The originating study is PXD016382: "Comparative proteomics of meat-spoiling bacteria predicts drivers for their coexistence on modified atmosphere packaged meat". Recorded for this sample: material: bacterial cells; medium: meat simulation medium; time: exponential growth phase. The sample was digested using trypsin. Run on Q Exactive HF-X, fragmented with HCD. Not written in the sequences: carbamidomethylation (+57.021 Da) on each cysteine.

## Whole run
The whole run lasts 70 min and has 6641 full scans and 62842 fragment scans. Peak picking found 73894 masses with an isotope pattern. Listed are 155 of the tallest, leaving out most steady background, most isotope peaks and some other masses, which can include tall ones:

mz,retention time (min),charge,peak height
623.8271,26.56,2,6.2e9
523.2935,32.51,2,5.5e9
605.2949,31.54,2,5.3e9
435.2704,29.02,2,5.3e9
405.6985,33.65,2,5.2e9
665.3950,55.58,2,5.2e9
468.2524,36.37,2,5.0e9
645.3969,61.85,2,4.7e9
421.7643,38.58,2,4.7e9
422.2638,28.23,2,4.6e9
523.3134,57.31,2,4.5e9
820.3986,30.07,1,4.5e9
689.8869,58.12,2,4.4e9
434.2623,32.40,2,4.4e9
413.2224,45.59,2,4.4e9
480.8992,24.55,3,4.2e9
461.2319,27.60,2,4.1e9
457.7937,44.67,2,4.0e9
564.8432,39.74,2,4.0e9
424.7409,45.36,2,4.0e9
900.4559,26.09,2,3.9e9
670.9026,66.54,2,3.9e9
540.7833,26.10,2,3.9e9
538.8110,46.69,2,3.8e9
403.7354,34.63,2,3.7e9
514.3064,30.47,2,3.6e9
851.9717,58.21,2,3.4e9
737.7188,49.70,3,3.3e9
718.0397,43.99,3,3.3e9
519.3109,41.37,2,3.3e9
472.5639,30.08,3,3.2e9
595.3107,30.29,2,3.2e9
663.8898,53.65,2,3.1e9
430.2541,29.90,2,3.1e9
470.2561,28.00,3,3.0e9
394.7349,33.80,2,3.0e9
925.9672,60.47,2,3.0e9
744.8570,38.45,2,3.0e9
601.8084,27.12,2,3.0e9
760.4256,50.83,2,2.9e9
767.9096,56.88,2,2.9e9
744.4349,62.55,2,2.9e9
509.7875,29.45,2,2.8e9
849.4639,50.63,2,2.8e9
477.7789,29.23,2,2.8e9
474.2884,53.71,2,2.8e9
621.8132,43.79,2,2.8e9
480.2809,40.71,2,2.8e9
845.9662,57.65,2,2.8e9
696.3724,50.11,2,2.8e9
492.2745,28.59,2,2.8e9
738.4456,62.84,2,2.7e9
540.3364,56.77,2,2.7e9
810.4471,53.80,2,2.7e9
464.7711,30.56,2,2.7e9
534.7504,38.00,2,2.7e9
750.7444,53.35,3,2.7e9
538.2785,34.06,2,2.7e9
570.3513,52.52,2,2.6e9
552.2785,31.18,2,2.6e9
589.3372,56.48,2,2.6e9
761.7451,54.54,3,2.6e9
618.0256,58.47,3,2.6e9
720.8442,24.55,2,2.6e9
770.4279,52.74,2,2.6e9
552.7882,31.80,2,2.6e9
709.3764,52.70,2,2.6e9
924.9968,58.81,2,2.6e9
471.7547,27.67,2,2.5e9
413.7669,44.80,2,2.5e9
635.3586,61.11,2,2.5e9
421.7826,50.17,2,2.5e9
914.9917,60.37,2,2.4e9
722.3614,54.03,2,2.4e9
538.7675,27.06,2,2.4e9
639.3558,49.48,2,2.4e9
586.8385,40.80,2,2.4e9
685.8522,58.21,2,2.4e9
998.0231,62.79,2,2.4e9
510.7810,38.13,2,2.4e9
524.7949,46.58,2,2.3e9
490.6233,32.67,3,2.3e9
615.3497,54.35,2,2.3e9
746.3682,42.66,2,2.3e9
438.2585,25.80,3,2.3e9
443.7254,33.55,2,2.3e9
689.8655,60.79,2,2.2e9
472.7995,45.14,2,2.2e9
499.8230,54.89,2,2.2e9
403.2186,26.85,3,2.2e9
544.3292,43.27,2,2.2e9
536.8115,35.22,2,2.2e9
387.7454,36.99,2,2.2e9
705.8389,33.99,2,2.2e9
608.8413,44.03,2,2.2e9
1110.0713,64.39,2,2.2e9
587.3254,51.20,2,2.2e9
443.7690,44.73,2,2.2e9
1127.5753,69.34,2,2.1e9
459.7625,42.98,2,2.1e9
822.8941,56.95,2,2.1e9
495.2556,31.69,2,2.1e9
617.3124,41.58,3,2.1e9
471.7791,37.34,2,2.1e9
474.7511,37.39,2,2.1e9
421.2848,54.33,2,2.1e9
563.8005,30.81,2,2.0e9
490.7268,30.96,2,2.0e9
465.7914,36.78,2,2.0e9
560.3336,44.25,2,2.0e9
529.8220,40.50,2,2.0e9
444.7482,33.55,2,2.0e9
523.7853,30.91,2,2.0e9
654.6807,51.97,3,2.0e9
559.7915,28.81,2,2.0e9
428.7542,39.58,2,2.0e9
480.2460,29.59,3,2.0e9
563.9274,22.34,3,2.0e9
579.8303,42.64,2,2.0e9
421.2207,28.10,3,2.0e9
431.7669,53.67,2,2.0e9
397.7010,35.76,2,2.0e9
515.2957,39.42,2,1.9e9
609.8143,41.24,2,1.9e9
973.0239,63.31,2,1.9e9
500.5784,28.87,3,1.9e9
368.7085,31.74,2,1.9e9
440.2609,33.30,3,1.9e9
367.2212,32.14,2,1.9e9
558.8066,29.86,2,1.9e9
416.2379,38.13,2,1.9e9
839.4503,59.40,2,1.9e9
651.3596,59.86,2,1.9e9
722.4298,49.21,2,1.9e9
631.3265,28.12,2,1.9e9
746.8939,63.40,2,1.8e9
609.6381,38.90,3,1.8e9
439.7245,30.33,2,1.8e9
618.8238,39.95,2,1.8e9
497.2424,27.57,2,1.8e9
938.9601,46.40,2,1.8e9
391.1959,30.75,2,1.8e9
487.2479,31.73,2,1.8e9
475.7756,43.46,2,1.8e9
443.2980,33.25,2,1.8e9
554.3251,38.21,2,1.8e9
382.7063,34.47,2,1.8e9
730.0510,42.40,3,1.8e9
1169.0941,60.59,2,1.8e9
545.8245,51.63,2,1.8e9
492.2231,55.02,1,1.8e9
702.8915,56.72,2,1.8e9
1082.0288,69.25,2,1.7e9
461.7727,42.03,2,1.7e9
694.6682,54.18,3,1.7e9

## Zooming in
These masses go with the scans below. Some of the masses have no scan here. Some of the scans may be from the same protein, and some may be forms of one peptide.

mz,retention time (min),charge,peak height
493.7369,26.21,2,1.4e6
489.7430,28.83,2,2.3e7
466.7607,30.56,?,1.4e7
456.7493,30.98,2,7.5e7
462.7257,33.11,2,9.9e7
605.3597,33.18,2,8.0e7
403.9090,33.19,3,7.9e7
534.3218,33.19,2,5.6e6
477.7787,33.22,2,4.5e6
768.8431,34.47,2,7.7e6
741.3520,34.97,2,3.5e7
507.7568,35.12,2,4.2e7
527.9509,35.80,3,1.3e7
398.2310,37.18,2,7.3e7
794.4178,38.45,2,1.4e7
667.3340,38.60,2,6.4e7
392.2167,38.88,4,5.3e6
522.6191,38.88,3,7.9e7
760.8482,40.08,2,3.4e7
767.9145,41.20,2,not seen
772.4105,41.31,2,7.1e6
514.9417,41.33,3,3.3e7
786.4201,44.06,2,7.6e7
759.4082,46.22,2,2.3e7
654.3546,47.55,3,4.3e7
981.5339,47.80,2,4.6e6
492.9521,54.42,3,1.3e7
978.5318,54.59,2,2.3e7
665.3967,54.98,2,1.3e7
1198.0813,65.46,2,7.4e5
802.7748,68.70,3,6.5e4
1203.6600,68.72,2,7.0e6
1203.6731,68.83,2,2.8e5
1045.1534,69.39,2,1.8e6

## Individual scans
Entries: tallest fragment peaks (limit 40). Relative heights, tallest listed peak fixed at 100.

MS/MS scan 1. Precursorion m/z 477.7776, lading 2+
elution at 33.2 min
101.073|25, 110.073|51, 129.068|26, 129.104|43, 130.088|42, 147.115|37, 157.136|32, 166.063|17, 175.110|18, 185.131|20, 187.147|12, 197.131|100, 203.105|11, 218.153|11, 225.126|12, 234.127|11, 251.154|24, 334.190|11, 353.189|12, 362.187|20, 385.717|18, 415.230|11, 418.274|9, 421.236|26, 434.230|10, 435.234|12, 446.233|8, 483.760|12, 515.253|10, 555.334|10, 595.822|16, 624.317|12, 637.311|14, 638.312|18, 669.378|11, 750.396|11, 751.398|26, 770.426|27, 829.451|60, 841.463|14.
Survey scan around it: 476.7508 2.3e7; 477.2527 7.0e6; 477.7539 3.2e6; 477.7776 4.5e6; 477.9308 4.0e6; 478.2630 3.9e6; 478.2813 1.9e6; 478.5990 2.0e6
What it could be:
  LATNHSLAK (99%)
Peak identities:
imm H 110.07
y(1)-H2O 129.10
y(1)-NH3 130.09
y(1) 147.12
a(2) 157.14
y(7) 770.43
y(8) 2+ 421.24
b(2) 185.13
y(7) 2+ 385.72
y(8) 841.46
b(6) 624.32
y(6) 669.38
y(2) 218.15
y(5) 555.33
y(4) 418.27

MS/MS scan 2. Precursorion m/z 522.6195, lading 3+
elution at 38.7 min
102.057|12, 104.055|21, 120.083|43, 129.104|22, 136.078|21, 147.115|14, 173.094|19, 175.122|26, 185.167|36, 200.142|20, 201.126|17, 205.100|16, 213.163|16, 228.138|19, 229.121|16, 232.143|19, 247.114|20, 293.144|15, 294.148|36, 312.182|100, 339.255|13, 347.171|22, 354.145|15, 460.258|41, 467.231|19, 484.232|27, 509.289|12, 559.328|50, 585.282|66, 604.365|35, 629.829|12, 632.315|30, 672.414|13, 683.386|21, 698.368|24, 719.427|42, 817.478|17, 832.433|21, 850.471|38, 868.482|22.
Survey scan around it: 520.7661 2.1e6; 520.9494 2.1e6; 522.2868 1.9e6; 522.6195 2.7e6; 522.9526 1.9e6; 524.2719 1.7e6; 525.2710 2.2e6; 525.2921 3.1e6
What it could be:
  EAGIRPIMITGDHR (90%)
Peak identities:
y(2) 312.18
y(5) 585.28
b(7)-H2O 719.43
b(8)-H2O 850.47
y(4) 484.23
y(1) 175.12
y(6) 698.37
b(8) 868.48
y(12) 2+ 683.39
imm M 104.06
a(2) 173.09
y(5) 2+ 293.14
a(1) 102.06
b(5)-H2O 509.29

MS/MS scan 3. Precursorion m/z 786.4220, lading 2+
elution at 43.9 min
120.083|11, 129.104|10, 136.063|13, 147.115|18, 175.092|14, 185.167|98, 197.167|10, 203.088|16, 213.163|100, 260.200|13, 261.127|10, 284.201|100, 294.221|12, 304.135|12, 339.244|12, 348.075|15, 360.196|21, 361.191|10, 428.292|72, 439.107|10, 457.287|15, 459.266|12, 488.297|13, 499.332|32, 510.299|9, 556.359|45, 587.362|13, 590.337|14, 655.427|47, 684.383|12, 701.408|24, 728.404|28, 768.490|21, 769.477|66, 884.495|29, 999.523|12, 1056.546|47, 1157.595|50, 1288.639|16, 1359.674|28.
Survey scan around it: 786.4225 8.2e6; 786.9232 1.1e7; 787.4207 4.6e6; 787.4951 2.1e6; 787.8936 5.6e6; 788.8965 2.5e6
What it could be:
  IVAMTGDGVNDAPALK (99%)
Peak identities:
b(2) 213.16
b(3) 284.20
a(2) 185.17
y(4) 428.29
y(12) 1157.60
y(11) 1056.55
y(5) 499.33
y(9) 884.50
y(7) 728.40
y(14) 1359.67
y(1) 147.12
y(13) 1288.64
int. AM 203.09
int. AM-CO 175.09
y(2) 260.20
int. AMT 304.14
y(10) 999.52
y(1)-H2O 129.10

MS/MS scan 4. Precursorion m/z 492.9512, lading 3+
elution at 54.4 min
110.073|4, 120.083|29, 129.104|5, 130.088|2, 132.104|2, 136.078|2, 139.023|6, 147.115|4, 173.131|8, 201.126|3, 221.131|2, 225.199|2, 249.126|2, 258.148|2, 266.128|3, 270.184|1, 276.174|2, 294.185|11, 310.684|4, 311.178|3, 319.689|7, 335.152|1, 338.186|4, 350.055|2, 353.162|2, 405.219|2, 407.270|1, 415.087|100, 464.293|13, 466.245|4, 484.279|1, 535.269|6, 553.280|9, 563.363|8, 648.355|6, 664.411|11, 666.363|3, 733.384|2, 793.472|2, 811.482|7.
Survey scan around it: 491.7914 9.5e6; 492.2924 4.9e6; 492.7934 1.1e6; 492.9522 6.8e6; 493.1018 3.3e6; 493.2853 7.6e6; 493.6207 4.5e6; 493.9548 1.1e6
What it could be:
  SIHQSIFTVGIFK (99%)
Peak identities:
imm F 120.08
y(4) 464.29
y(2) 294.19
y(6) 664.41
b(5) 553.28
a(2) 173.13
y(5) 563.36
y(7) 811.48
b(6)-H2O 648.36
b(5)-H2O 535.27
y(1)-H2O 129.10
b(3) 338.19
imm H 110.07
b(4) 466.25
y(1) 147.12
b(6) 666.36
b(2) 201.13
int. HQ 266.13
int. FT-CO 221.13
int. TVG 258.15
int. FT 249.13
y(2)-H2O 276.17
y(1)-NH3 130.09
y(7)-H2O 793.47
int. FTVG 405.22
int. HQS 353.16
int. VGI 270.18
y(3) 407.27
int. HQS-H2O 335.15

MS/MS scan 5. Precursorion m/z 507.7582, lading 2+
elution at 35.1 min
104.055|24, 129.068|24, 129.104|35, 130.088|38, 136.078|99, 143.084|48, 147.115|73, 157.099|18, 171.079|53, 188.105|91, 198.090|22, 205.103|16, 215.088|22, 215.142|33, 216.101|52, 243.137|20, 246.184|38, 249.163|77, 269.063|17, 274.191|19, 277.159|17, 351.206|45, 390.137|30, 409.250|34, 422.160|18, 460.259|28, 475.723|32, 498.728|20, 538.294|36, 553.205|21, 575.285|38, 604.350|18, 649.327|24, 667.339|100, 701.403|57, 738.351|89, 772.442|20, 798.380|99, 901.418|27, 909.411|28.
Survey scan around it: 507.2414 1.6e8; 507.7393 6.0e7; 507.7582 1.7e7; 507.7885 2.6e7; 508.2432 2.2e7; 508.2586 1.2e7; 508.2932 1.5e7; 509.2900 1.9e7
What it could be:
  IYYN(deam)GEVR (99%)
Peak identities:
imm Y 136.08
y(6) 738.35
a(2) 249.16
y(5) 575.29
y(4) 460.26
y(7) 901.42
y(2) 274.19
b(2) 277.16

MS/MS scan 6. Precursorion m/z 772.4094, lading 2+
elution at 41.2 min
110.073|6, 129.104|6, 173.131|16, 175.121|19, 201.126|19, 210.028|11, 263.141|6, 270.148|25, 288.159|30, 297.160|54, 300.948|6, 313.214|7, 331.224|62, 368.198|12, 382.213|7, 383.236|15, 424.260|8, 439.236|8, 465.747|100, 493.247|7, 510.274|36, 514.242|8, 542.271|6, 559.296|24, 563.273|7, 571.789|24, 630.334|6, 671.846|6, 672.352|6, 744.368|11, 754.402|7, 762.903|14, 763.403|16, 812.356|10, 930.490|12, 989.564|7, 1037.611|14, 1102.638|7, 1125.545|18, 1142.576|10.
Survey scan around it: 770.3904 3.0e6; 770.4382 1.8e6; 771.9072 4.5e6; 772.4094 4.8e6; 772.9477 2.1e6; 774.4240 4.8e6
What it could be:
  SLSLPDGEAGIGDRR selected as M+1 (90%)
Peak identities:
y(9) 2+ 465.75
y(2) 331.22
b(3) 288.16
b(3)-H2O 270.15
y(11) 2+ 571.79
y(1) 175.12
b(2) 201.13
y(11)-NH3 1125.55
prec-H2O 2+ isotope 763.40
a(2) 173.13
b(4)-H2O 383.24
prec-H2O 2+ 762.90
y(9) 930.49
y(11) 1142.58
y(11)-NH3 2+ 563.27
y(2)-H2O 313.21
y(13) 2+ isotope 672.35
y(13) 2+ 671.85

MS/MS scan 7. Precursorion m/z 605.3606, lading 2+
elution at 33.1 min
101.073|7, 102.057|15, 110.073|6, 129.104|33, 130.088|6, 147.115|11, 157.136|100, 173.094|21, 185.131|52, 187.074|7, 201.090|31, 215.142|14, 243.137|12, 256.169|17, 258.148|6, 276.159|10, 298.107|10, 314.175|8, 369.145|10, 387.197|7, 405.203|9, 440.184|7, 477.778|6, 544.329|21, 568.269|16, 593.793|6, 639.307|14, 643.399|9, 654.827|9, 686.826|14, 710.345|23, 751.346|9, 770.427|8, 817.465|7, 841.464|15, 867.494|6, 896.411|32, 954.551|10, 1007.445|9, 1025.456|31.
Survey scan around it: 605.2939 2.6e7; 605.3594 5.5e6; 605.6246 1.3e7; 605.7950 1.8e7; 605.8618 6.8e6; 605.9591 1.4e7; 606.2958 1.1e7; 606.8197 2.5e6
Against scan 1, this peptide measures about 255.17 Da heavier. Recurring here: scan 1's y(1), y(7) and y(8).
What it could be:
  AAILATNHSLAK (90%)
Peak identities:
y(1)-H2O 129.10
b(3) 256.17
y(8) 841.46
y(1) 147.12
y(9) 954.55
y(7) 770.43
y(9) 2+ 477.78
y(1)-NH3 130.09
imm H 110.07
Probably co-isolated: ALEGEAAYEEK [z=2] - b(2) 185.13, y(2) 276.16, b(3) 314.18, y(3) 405.20, y(4) 568.27, y(5) 639.31, y(6) 710.35, y(8) 896.41, y(9) 1025.46

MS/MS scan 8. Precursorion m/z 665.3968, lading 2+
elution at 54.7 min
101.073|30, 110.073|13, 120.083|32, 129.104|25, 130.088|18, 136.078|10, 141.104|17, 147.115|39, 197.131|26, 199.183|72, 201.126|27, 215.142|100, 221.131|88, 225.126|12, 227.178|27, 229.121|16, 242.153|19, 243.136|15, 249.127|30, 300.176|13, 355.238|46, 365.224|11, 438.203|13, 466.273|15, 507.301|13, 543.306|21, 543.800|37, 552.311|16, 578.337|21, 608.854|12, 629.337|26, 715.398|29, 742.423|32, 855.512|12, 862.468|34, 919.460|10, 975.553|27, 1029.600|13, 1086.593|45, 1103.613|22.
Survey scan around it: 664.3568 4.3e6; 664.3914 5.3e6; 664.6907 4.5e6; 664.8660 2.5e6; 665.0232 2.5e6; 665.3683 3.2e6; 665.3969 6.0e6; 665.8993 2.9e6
What it could be:
  LIQLFHAFNVK (99%)
Peak identities:
a(2) 199.18
b(3) 355.24
y(9)-NH3 1086.59
y(1) 147.12
y(9)-NH3 2+ 543.80
y(7) 862.47
imm F 120.08
imm Q 101.07
y(6) 715.40
b(2) 227.18
y(8) 975.55
y(1)-H2O 129.10
y(9) 1103.61
y(5) 578.34
int. IQ 242.15
y(1)-NH3 130.09
y(9) 2+ 552.31
imm H 110.07
y(4) 507.30
y(10) 2+ 608.85

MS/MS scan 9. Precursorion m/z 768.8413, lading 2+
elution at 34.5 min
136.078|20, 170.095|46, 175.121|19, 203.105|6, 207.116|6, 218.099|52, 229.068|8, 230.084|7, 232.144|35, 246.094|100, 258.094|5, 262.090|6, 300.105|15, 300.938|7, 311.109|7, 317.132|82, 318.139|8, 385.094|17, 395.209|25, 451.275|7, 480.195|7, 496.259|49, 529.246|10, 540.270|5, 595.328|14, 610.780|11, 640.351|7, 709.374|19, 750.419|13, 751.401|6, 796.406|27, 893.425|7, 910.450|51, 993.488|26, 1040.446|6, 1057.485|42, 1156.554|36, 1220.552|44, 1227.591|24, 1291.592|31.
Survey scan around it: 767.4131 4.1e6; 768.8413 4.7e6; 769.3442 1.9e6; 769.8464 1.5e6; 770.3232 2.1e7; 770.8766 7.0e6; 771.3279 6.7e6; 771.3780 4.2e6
What it could be:
  NMAYM(ox)NSNVTYGR (99%)
Peak identities:
b(2) 246.09
b(3) 317.13
a(2) 218.10
y(8) 910.45
y(4) 496.26
y(10) 1220.55
y(9) 1057.49
y(10)-CH4SO 1156.55
y(2) 232.14
y(11) 1291.59
y(7) 796.41
y(9)-CH4SO 993.49
y(3) 395.21
y(11)-CH4SO 1227.59
imm Y 136.08
y(6) 709.37
y(1) 175.12
b(3)-NH3 300.11
y(5) 595.33
y(10) 2+ 610.78
y(9) 2+ 529.25
b(2)-NH3 229.07
b(4) 480.20
int. YM(ox) 311.11
y(8)-NH3 893.43
int. M(ox)N 262.09

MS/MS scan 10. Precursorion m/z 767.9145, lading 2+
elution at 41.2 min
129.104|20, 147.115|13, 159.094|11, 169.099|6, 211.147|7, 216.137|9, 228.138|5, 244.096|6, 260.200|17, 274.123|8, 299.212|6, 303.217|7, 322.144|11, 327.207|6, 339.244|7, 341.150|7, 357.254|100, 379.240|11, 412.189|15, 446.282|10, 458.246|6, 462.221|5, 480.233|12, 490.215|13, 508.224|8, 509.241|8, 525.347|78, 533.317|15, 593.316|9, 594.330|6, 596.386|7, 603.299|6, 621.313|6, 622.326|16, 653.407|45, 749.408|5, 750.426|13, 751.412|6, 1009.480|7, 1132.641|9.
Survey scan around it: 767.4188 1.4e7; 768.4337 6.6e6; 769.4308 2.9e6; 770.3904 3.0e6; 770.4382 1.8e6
What it could be:
  GIGVVVGTGM(ox)NTEVGK selected as M+1 (30%)
Peak identities:
b(6) 525.35
y(1)-H2O 129.10
y(1) 147.12
y(10) 1009.48
b(4) 327.21
a(4) 299.21
b(3) 228.14

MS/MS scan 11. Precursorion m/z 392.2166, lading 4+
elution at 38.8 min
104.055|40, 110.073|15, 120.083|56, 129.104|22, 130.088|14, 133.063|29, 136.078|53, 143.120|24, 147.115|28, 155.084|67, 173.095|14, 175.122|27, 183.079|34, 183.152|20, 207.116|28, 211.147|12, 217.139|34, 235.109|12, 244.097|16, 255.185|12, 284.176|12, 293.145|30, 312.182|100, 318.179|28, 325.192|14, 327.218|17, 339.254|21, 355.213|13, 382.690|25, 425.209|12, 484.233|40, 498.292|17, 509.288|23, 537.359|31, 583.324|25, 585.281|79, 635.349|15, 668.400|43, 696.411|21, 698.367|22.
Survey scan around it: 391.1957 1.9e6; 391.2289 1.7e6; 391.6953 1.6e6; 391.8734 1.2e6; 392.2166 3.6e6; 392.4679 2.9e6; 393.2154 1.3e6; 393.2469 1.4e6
Same neutral mass as scan 2, in a different charge state and at about the same time. Recurring here: scan 2's y(1), y(2), y(4), y(5), y(5) 2+ and y(6).
What it could be:
  EAGIRPIMITGDHR (90%)
Peak identities:
y(2) 312.18
y(5) 585.28
y(4) 484.23
imm M 104.06
b(2)-H2O 183.08
y(5) 2+ 293.15
y(1) 175.12
b(5)-H2O 509.29
y(6) 698.37
int. GIR 327.22
int. RPIM 498.29
imm H 110.07
a(2) 173.10

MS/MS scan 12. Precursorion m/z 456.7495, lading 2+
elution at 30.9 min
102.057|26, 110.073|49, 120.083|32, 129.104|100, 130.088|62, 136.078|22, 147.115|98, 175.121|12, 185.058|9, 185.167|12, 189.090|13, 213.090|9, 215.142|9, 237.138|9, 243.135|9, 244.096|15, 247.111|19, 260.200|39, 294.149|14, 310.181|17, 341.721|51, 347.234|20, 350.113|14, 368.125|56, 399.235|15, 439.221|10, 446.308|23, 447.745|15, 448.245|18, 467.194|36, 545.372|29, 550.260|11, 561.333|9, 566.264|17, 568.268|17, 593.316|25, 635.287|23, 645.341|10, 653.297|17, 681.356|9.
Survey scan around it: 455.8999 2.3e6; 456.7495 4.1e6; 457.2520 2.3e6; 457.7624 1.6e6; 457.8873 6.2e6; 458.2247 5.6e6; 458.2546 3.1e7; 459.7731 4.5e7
What it could be:
  DDHVVSLK (99%)
Peak identities:
y(1)-H2O 129.10
y(1) 147.12
y(1)-NH3 130.09
b(3) 368.13
y(6) 2+ 341.72
imm H 110.07
y(2) 260.20
b(4) 467.19
y(5) 545.37
b(6)-H2O 635.29
y(3) 347.23
b(5) 566.26
b(6) 653.30
y(7) 2+ 399.24
prec-H2O 2+ 447.75
b(3)-H2O 350.11
int. HV 237.14
y(4)-NH3 2+ 215.14

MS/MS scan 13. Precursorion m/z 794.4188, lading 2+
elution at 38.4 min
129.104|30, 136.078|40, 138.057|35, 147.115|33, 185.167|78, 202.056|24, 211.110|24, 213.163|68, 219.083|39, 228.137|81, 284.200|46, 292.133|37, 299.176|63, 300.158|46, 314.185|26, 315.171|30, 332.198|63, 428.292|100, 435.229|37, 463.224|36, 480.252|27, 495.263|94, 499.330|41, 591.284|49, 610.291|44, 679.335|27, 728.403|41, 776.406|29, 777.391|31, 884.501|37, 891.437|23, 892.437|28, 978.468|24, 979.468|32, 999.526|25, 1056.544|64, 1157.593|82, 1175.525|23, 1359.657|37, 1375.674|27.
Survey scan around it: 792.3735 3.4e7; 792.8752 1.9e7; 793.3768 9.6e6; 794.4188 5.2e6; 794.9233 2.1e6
Compared with scan 3, this peptide measures about 15.99 Da heavier. The peaks in common include that scan's y(1), y(4), y(5), y(7), y(9), y(10), y(11) and y(12). Moved by the same mass: that scan's y(14) to 1375.67.
What it could be:
  IVAM(ox)TGDGVNDAPALK (99%)
Peak identities:
y(4) 428.29
y(12) 1157.59
a(2) 185.17
b(2) 213.16
y(11) 1056.54
b(3) 284.20
y(5) 499.33
y(7) 728.40
y(9) 884.50
y(1) 147.12
y(1)-H2O 129.10
y(14) 1375.67
y(14)-H2O 2+ 679.34
y(10) 999.53

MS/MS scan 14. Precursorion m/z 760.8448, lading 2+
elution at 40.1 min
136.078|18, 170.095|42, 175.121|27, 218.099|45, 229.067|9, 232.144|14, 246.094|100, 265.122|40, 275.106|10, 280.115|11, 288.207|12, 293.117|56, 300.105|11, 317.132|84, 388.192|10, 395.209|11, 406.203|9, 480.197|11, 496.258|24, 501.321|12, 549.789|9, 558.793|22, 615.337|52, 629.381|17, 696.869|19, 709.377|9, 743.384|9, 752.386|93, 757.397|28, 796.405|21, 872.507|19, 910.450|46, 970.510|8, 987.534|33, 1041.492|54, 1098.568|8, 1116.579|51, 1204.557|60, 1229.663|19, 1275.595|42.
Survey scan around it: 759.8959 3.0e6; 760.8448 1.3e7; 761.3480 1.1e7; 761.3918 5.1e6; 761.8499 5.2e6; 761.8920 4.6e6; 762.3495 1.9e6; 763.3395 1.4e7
Against scan 9, this peptide measures about 15.99 Da lighter. Shared peaks include that scan's b(4), y(1), y(2), y(3), y(4), y(6), y(7) and y(8). Moved by the same mass: scan 9's y(9) to 1041.49, y(10) to 1204.56, y(11) to 1275.60.
What it could be:
  NMAYMNSNVTYGR (99%)
Peak identities:
b(2) 246.09
b(3) 317.13
y(10) 1204.56
y(9) 1041.49
y(8) 910.45
a(2) 218.10
y(11) 1275.60
int. TY 265.12
y(1) 175.12
y(4) 496.26
y(7) 796.41
imm Y 136.08
y(2) 232.14
b(4) 480.20
b(3)-NH3 300.11
y(3) 395.21
b(2)-NH3 229.07
y(6) 709.38

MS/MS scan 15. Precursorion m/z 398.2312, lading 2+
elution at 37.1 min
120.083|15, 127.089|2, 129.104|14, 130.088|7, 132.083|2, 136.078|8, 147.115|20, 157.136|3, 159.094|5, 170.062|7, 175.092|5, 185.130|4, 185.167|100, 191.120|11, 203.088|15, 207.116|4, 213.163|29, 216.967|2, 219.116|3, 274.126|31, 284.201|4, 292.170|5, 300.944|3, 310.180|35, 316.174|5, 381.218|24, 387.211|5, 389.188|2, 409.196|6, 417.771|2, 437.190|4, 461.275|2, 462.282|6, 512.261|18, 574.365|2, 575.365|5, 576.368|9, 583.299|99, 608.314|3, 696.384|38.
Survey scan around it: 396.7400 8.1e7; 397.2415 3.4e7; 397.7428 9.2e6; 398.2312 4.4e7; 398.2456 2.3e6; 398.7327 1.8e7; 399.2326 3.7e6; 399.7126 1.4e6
What it could be:
  VLAMAYK (99%)
Peak identities:
a(2) 185.17
y(5) 583.30
y(6) 696.38
y(2) 310.18
int. AMA 274.13
b(2) 213.16
y(3) 381.22
y(1) 147.12
y(4) 512.26
int. AM 203.09
y(1)-H2O 129.10
imm Y 136.08
y(1)-NH3 130.09
int. LAM 316.17
int. LAMA 387.21
int. AM-CO 175.09
y(2)-H2O 292.17
int. AMAY 437.19
b(3) 284.20
int. LA 185.13
int. LA-CO 157.14

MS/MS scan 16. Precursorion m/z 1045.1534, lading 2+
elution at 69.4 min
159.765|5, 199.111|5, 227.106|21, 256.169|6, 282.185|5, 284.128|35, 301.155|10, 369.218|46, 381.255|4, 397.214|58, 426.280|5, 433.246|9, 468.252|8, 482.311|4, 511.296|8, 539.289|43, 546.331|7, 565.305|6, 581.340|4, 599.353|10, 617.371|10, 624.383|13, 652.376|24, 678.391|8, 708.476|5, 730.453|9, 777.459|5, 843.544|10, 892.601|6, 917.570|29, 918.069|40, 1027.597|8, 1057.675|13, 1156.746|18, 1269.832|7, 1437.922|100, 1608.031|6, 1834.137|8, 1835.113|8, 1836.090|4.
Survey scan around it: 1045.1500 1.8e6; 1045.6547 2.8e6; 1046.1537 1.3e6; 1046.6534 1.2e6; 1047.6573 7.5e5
What it could be:
  AAIPEGLPAIVTIILALGTQK (99%)
Peak identities:
y(14) 1437.92
int. IPEG 397.21
b(6) 539.29
y(18) 2+ isotope 918.07
int. PEG 284.13
y(18) 2+ 917.57
b(7) 652.38
int. PE 227.11
y(11) 1156.75
y(10) 1057.68
a(7) 624.38
y(8) 843.54
y(6) 617.37
y(6)-H2O 599.35
y(7) 730.45
y(4) 433.25
a(6) 511.30
y(18) 1834.14
y(5) 546.33
y(12) 1269.83
int. PEGLPA 565.31
y(16) 1608.03
b(3) 256.17
int. PE-CO 199.11
int. AIP 282.19
int. PAIV 381.26

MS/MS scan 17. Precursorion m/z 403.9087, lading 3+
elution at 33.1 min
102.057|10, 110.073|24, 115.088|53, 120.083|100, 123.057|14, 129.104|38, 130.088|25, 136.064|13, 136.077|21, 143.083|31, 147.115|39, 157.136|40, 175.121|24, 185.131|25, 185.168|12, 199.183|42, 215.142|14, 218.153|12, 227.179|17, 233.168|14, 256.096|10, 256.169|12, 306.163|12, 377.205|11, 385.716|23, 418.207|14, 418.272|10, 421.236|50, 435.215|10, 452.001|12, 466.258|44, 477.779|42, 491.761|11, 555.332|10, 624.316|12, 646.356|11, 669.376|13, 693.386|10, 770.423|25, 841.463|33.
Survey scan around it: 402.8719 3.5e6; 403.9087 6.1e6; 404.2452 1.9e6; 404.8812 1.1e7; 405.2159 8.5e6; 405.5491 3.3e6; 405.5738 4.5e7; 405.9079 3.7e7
The same neutral mass as scan 7, at another charge and at about the same time. Shared peaks include that scan's b(3), y(1), y(7), y(8) and y(9) 2+.
What it could be:
  AAILATNHSLAK (99%)
Peak identities:
a(2) 115.09
y(8) 2+ 421.24
y(9) 2+ 477.78
int. IL-CO 199.18
int. AI-CO 157.14
y(1) 147.12
y(1)-H2O 129.10
y(8) 841.46
b(2) 143.08
y(7) 770.42
y(1)-NH3 130.09
int. AI 185.13
imm H 110.07
y(7) 2+ 385.72
int. IL 227.18
y(6) 669.38
b(3) 256.17
y(2) 218.15
y(7)-NH3 2+ 377.21
y(5) 555.33
y(4) 418.27

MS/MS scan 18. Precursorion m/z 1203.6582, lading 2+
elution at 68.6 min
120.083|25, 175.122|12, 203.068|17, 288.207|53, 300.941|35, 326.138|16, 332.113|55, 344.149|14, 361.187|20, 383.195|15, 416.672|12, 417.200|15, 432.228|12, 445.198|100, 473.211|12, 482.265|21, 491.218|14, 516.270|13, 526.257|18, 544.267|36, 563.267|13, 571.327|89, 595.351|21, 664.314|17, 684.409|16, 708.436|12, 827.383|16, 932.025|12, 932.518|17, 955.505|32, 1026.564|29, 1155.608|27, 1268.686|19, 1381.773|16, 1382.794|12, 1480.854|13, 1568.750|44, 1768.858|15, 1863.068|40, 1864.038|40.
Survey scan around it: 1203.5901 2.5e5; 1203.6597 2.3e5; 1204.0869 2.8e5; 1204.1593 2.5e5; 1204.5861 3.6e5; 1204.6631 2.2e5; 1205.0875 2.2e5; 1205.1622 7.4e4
What it could be:
  SDELVPGDIVLLEAGDVIPADLR (99%)
Peak identities:
b(4) 445.20
y(5) 571.33
b(3) 332.11
y(2) 288.21
y(18) 1863.07
b(5) 544.27
y(10) 1026.56
y(11) 1155.61
int. PGDIV 482.27
int. PGDIVL 595.35
y(12) 1268.69
b(5)-H2O 526.26
b(2) 203.07
y(18) 2+ isotope 932.52
y(6) 684.41
y(13) 1381.77
int. PGDI 383.20
a(4) 417.20
a(5) 516.27
y(14) 1480.85
y(1) 175.12
y(18) 2+ 932.03
Probably co-isolated: EVDFFSIGTNDLIQYTMAADR [z=2] - b(3) 344.15, y(3) 361.19, b(4) 491.22, y(5) 563.27, y(6) 664.31, y(7) 827.38, y(14) 1568.75

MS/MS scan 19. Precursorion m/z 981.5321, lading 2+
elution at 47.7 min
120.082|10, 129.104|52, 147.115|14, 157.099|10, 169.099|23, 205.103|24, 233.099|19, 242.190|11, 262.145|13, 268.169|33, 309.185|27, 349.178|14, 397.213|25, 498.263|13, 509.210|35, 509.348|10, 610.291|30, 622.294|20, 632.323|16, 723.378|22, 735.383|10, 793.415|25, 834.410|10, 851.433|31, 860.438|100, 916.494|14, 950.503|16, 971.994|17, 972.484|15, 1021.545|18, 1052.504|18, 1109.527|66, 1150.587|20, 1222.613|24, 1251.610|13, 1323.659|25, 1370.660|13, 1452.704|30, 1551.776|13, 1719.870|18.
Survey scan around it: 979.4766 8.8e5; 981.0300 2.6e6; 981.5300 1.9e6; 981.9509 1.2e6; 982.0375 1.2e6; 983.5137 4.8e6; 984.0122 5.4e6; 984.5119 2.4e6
What it could be:
  KLPAVETLGSTEIICSDK selected as M+1 (99%)
Peak identities:
y(16) 2+ 860.44
y(10) 1109.53
y(1)-H2O 129.10
y(4) 509.21
int. PAV 268.17
y(16)-H2O 2+ 851.43
y(13) 1452.70
y(12) 1323.66
int. PAVE 397.21
y(11) 1222.61
int. PA 169.10
y(5) 622.29
y(9) 1052.50
y(16) 1719.87
y(3) 349.18
y(1) 147.12
y(14) 1551.78
y(2) 262.15
int. PAVET 498.26
b(2) 242.19
b(5) 509.35
y(6) 735.38

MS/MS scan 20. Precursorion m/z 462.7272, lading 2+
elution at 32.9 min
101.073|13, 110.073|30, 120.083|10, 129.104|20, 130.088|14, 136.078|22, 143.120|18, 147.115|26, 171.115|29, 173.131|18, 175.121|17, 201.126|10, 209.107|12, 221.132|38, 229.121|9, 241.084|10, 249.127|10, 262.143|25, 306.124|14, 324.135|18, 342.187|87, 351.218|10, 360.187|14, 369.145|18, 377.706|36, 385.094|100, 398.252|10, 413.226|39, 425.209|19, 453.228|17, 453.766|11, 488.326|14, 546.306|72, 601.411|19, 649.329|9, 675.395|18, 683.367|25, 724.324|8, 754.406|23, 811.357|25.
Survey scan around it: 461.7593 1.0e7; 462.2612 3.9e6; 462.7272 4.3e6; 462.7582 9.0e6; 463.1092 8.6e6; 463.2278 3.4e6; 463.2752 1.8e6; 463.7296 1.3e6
What it could be:
  ISDEDFAK (90%)
Peak identities:
y(1) 147.12
y(7) 811.36
a(2) 173.13
y(1)-NH3 130.09
b(2) 201.13
imm F 120.08
y(6) 724.32

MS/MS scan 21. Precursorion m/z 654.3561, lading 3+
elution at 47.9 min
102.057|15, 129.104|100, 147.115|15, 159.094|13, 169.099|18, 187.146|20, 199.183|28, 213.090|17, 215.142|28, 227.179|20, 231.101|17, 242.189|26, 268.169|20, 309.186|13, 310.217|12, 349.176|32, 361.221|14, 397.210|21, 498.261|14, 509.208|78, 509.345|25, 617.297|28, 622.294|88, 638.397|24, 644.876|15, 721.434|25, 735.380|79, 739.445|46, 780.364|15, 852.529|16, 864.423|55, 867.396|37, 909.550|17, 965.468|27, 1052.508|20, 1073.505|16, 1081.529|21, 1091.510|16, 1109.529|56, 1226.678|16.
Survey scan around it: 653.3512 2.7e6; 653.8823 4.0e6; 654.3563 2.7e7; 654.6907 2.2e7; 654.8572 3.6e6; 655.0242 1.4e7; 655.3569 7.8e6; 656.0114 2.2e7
What it could be:
  KLPAVETLGSTEIICSDK (99%)
Peak identities:
y(1)-H2O 129.10
y(5) 622.29
y(6) 735.38
y(4) 509.21
y(10) 1109.53
y(7) 864.42
b(7) 739.45
y(3) 349.18
int. TL 215.14
int. II-CO 199.18
y(8) 965.47
b(2) 242.19
b(7)-H2O 721.43
b(5) 509.35
b(6) 638.40
int. PAVE 397.21
int. PAV 268.17
int. II 227.18
int. TL-CO 187.15
y(9) 1052.51
int. PA 169.10
b(9) 909.55
int. ET 231.10
int. ET-H2O 213.09
y(10)-H2O 1091.51
b(8) 852.53
b(12) 1226.68
imm E 102.06
y(1) 147.12
int. PAVET 498.26
b(7)-H2O 2+ 361.22

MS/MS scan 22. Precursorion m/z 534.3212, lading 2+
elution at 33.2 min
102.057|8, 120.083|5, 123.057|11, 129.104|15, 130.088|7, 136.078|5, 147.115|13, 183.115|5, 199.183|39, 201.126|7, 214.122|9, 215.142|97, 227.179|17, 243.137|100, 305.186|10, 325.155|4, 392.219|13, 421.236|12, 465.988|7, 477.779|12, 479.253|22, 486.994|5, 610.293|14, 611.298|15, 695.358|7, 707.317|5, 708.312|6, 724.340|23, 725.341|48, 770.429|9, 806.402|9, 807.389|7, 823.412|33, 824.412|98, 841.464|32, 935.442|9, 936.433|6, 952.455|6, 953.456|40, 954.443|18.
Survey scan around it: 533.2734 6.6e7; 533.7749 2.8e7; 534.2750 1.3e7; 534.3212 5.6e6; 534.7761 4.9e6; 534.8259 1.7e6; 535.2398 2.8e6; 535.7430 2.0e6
Against scan 1, this peptide measures about 113.09 Da heavier. The two peak together, so the shorter may have broken off the longer in the ion source. Recurring here: that scan's y(1), y(7), y(8) and y(8) 2+.
What it could be:
  ILATNHSLAK (80%)
Peak identities:
a(2) 199.18
y(8) 841.46
b(2) 227.18
y(1)-H2O 129.10
y(1) 147.12
y(9) 2+ 477.78
y(8) 2+ 421.24
y(7) 770.43
y(1)-NH3 130.09
y(2)-NH3 201.13

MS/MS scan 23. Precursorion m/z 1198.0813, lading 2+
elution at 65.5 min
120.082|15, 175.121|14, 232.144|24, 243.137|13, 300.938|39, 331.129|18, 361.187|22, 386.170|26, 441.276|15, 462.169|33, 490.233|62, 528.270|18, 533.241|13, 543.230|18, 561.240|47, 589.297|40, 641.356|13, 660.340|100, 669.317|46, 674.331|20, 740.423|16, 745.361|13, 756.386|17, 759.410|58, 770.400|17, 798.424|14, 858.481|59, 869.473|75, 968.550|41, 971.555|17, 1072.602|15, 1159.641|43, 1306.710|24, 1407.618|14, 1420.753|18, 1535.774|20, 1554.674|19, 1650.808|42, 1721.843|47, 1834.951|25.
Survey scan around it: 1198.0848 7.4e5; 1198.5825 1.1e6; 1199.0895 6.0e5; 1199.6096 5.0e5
What it could be:
  GASDMVLADDNFSTIVVAVEEGR (90%)
Peak identities:
y(6) 660.34
y(4) 490.23
y(8) 858.48
y(7) 759.41
b(6) 561.24
y(16) 1721.84
y(11) 1159.64
y(15) 1650.81
y(5) 589.30
b(5) 462.17
y(17) 1834.95
y(12) 1306.71
y(2) 232.14
y(3) 361.19
b(7) 674.33
y(14) 1535.77
b(4) 331.13
y(13) 1420.75
b(6)-H2O 543.23
y(9) 971.56
imm F 120.08
y(10) 1072.60
y(1) 175.12
a(6) 533.24
b(8) 745.36

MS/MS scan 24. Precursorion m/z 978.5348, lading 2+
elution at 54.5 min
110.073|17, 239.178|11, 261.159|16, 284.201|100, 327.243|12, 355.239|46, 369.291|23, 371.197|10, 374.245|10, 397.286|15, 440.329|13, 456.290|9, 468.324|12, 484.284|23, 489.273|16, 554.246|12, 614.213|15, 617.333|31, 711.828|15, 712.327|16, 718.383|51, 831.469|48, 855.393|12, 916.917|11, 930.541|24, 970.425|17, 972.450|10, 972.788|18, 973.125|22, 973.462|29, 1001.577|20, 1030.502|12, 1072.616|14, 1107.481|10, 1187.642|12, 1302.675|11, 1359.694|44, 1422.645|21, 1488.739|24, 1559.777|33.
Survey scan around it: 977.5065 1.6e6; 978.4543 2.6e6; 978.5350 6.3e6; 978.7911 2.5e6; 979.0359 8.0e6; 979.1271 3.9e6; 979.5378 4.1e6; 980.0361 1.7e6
What it could be:
  LGIIAEGDDAAVITGADLNK (99%)
Peak identities:
b(3) 284.20
y(7) 718.38
y(8) 831.47
int. GIIA 355.24
y(14) 1359.69
y(16) 1559.78
y(6) 617.33
y(9) 930.54
y(15) 1488.74
a(4) 369.29
y(10) 1001.58
y(4) 489.27
y(2) 261.16
b(4) 397.29
y(11) 1072.62
a(5) 440.33
b(5) 468.32
y(12) 1187.64
y(13) 1302.68
int. IAEG 371.20
y(3) 374.25

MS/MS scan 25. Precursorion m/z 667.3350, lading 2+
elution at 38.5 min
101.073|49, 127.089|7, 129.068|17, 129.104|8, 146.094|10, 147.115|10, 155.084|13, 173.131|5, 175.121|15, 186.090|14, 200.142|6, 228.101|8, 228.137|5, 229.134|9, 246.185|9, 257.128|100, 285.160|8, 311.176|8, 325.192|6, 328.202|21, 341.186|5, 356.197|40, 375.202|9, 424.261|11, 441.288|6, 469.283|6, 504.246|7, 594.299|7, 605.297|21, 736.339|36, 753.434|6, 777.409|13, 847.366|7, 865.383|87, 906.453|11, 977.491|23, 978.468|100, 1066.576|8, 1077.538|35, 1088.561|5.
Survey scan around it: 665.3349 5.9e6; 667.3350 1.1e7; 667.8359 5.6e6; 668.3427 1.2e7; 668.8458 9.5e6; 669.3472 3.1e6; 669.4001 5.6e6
What it could be:
  AGQVIEMTEAER (99%)
Peak identities:
b(3) 257.13
y(8) 978.47
y(7) 865.38
a(2) 101.07
b(4) 356.20
y(6) 736.34
y(9) 1077.54
y(5) 605.30
a(4) 328.20
b(2) 129.07
y(1) 175.12
int. GQ 186.09
a(3) 229.13
y(3) 375.20
int. GQV 285.16
y(4) 504.25
y(7)-H2O 847.37
y(10)-H2O 2+ 594.30
int. QV-CO 200.14
a(5) 441.29
b(5) 469.28
int. QV 228.14

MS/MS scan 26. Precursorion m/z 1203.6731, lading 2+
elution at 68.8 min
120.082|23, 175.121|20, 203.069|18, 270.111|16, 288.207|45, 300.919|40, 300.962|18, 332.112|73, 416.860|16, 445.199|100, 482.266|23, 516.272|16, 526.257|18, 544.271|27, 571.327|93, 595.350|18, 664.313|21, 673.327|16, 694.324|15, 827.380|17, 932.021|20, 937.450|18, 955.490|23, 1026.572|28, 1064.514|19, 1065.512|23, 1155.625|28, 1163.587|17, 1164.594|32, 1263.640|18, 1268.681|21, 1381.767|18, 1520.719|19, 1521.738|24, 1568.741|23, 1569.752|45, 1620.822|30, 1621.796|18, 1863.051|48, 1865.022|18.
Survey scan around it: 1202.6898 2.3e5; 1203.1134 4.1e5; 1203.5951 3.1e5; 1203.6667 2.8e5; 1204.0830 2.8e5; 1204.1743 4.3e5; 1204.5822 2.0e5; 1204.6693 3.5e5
Same precursor as scan 18 and at about the same time. The peaks in common include scan 18's b(5), y(1), y(2), y(5), y(10), y(11), y(18) and y(18) 2+.
What it could be:
  SDELVPGDIVLLEAGDVIPADLR (90%)
Peak identities:
b(4) 445.20
y(5) 571.33
b(3) 332.11
y(18) 1863.05
y(2) 288.21
y(10) 1026.57
y(11) 1155.63
b(5) 544.27
int. PGDIV 482.27
y(18) 2+ 932.02
y(1) 175.12
b(5)-H2O 526.26
b(2) 203.07
int. PGDIVL 595.35
a(5) 516.27
int. PGD 270.11

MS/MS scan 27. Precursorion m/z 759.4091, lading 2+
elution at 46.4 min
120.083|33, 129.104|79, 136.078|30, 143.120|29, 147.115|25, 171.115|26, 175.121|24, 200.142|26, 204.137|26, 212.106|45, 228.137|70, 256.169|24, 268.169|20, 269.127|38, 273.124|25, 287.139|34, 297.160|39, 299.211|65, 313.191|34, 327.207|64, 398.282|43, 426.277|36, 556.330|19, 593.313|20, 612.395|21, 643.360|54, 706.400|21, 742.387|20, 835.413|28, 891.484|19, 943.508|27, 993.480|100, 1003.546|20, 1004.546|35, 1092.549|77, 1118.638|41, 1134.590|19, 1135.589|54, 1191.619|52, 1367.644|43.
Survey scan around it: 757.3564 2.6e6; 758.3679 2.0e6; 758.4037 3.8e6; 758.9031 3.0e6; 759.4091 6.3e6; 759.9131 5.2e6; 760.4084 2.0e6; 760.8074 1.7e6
What it could be:
  GIGVVVGTGMNTEVGK (90%)
Peak identities:
y(10) 993.48
y(1)-H2O 129.10
y(11) 1092.55
b(3) 228.14
a(4) 299.21
b(4) 327.21
y(12) 1191.62
a(5) 398.28
b(5) 426.28
a(2) 143.12
y(8) 835.41
y(2) 204.14
b(2) 171.12
a(3) 200.14
y(1) 147.12
int. GVV 256.17

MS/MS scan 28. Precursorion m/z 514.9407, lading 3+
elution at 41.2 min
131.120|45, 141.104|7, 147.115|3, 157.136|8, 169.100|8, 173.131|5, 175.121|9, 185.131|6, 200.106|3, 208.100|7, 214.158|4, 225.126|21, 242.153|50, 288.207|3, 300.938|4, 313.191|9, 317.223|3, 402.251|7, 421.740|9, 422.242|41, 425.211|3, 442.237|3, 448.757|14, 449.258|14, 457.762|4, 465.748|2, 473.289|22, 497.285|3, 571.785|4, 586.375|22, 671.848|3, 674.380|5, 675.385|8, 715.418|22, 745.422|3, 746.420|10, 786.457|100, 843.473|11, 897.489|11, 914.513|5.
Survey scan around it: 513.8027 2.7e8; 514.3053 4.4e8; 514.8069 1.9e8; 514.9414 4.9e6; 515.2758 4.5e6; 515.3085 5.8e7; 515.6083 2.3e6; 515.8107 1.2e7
What it could be:
  SLSLPDGEAGIGDRR (30%)
Peak identities:
y(1) 175.12
a(2) 173.13
y(11) 2+ 571.79
y(13) 2+ 671.85
y(9) 2+ 465.75

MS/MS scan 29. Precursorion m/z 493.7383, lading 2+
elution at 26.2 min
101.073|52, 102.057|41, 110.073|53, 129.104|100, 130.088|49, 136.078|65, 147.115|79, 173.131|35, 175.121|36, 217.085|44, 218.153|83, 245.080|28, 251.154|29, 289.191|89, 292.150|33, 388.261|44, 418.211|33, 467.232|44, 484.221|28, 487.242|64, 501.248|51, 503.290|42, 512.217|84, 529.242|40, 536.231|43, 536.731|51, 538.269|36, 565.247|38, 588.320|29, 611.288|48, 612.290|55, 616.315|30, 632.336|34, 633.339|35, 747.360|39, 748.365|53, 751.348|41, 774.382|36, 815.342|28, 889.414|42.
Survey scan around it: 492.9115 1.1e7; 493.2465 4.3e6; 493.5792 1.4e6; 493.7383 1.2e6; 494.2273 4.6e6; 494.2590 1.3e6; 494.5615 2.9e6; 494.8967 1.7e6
What it could be:
  PDGEAGIGDR (80%)
Peak identities:
y(9) 889.41
y(1) 175.12
y(8) 774.38
y(6) 588.32

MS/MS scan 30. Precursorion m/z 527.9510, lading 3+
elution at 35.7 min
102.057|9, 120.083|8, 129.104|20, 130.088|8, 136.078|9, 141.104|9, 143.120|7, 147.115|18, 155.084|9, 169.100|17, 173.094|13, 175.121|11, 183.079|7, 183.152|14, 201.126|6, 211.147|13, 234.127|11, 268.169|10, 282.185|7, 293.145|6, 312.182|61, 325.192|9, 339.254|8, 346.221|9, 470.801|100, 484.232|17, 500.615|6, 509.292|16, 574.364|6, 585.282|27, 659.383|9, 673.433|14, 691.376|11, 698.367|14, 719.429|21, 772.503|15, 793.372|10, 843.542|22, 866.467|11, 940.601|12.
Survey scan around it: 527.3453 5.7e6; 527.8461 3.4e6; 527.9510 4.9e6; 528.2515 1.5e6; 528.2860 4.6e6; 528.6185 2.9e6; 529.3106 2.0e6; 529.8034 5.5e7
Compared with scan 11, the neutral mass is about 15.99 Da heavier. Shared peaks include that scan's y(1), y(2), y(4), y(5), y(5) 2+ and y(6).
What it could be:
  EAGIRPIM(ox)ITGDHR (90%)
Peak identities:
y(2) 312.18
y(5) 585.28
b(7)-H2O 719.43
y(4) 484.23
b(5)-H2O 509.29
y(6) 698.37
a(2) 173.09
y(12) 2+ 691.38
b(8)-H2O 866.47
y(1) 175.12
y(12)-CH4SO 2+ 659.38
a(1) 102.06
b(2)-H2O 183.08
y(5) 2+ 293.15
Probably co-isolated: IPAVVEAVKK [z=2] - y(1) 147.12, b(2) 211.15, b(3) 282.19, y(5) 574.36, y(6) 673.43, y(7) 772.50, y(8) 843.54, y(9) 940.60

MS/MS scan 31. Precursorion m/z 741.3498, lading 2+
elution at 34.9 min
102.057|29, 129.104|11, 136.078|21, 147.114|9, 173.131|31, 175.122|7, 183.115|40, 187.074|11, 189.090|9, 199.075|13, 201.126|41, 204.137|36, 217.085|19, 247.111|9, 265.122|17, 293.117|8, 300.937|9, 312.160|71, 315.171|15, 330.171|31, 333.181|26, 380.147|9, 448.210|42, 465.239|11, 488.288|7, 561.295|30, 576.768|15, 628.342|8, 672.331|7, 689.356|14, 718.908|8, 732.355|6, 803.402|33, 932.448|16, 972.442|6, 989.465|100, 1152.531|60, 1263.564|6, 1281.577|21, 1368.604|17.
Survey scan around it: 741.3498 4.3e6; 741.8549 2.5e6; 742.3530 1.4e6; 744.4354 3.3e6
What it could be:
  LSEYGENQLDEGK (99%)
Peak identities:
y(9) 989.47
b(3)-H2O 312.16
y(10) 1152.53
y(4) 448.21
b(2) 201.13
b(2)-H2O 183.12
y(2) 204.14
y(7) 803.40
a(2) 173.13
b(3) 330.17
y(5) 561.30
imm E 102.06
y(3) 333.18
imm Y 136.08
y(11) 1281.58
int. SE 217.09
int. EY-CO 265.12
y(12) 1368.60
y(8) 932.45
y(10) 2+ 576.77
y(3)-H2O 315.17
y(6) 689.36
int. SE-H2O 199.08
int. GE 187.07
y(1)-H2O 129.10
int. SEY 380.15
y(1) 147.11
int. SE-CO 189.09
int. EY 293.12
y(6)-NH3 672.33
y(9)-NH3 972.44
y(11)-H2O 1263.56

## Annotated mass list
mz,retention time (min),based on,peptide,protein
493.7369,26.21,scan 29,PDGEAGIGDR (uncertain),"P-type Ca(2+) transporter (A0AAW9K9P9), if the peptide is right"
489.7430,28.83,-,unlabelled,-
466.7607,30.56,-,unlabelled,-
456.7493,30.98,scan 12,DDHVVSLK,P-type Ca(2+) transporter (A0AAW9K9P9)
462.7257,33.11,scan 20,ISDEDFAK,P-type Ca(2+) transporter (A0AAW9K9P9)
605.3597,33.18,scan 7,AAILATNHSLAK,P-type Ca(2+) transporter (A0AAW9K9P9)
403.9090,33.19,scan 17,AAILATNHSLAK,P-type Ca(2+) transporter (A0AAW9K9P9)
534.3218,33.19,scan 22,ILATNHSLAK (uncertain),"P-type Ca(2+) transporter (A0AAW9K9P9), if the peptide is right"
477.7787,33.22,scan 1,LATNHSLAK,P-type Ca(2+) transporter (A0AAW9K9P9)
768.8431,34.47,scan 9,NMAYM(ox)NSNVTYGR,P-type Ca(2+) transporter (A0AAW9K9P9)
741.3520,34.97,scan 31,LSEYGENQLDEGK,P-type Ca(2+) transporter (A0AAW9K9P9)
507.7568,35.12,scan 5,IYYN(deam)GEVR,P-type Ca(2+) transporter (A0AAW9K9P9)
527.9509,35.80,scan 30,EAGIRPIM(ox)ITGDHR,P-type Ca(2+) transporter (A0AAW9K9P9)
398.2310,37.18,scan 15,VLAMAYK,P-type Ca(2+) transporter (A0AAW9K9P9)
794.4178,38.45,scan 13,IVAM(ox)TGDGVNDAPALK,P-type Ca(2+) transporter (A0AAW9K9P9)
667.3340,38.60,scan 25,AGQVIEMTEAER,P-type Ca(2+) transporter (A0AAW9K9P9)
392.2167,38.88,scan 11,EAGIRPIMITGDHR,P-type Ca(2+) transporter (A0AAW9K9P9)
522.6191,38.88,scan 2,EAGIRPIMITGDHR,P-type Ca(2+) transporter (A0AAW9K9P9)
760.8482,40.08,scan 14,NMAYMNSNVTYGR,P-type Ca(2+) transporter (A0AAW9K9P9)
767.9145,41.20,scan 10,GIGVVVGTGM(ox)NTEVGK selected as M+1 (only a guess),"P-type Ca(2+) transporter (A0AAW9K9P9), if the peptide is right"
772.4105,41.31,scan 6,SLSLPDGEAGIGDRR selected as M+1,P-type Ca(2+) transporter (A0AAW9K9P9)
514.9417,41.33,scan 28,SLSLPDGEAGIGDRR (only a guess),"P-type Ca(2+) transporter (A0AAW9K9P9), if the peptide is right"
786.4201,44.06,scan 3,IVAMTGDGVNDAPALK,P-type Ca(2+) transporter (A0AAW9K9P9)
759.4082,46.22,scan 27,GIGVVVGTGMNTEVGK,P-type Ca(2+) transporter (A0AAW9K9P9)
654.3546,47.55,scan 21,KLPAVETLGSTEIICSDK,P-type Ca(2+) transporter (A0AAW9K9P9)
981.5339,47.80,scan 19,KLPAVETLGSTEIICSDK selected as M+1,P-type Ca(2+) transporter (A0AAW9K9P9)
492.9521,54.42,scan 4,SIHQSIFTVGIFK,P-type Ca(2+) transporter (A0AAW9K9P9)
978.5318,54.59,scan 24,LGIIAEGDDAAVITGADLNK,P-type Ca(2+) transporter (A0AAW9K9P9)
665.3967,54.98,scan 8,LIQLFHAFNVK,P-type Ca(2+) transporter (A0AAW9K9P9)
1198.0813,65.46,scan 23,GASDMVLADDNFSTIVVAVEEGR,P-type Ca(2+) transporter (A0AAW9K9P9)
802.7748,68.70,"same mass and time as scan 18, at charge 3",SDELVPGDIVLLEAGDVIPADLR,P-type Ca(2+) transporter (A0AAW9K9P9)
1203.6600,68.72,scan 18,SDELVPGDIVLLEAGDVIPADLR,P-type Ca(2+) transporter (A0AAW9K9P9)
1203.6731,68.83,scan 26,SDELVPGDIVLLEAGDVIPADLR,P-type Ca(2+) transporter (A0AAW9K9P9)
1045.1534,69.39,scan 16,AAIPEGLPAIVTIILALGTQK,P-type Ca(2+) transporter (A0AAW9K9P9)

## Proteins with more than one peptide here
- Scans 1, 2, 3, 4, 5, 6, 7, 8, 9, 11, 12, 13, 14, 15, 16, 17, 18, 19, 20, 21, 23, 24, 25, 26, 27, 30 and 31: 20 peptides of P-type Ca(2+) transporter (RAK27_10050, A0AAW9K9P9). These scans cover residues 39-51, 128-158, 182-225, 286-306, 316-333, 347-354, 458-481, 486-492, 535-548, 558-585, 614-629, 647-669 and 798-821 of its 888 residues. Scans 10, 22, 28 and 29 may belong here too.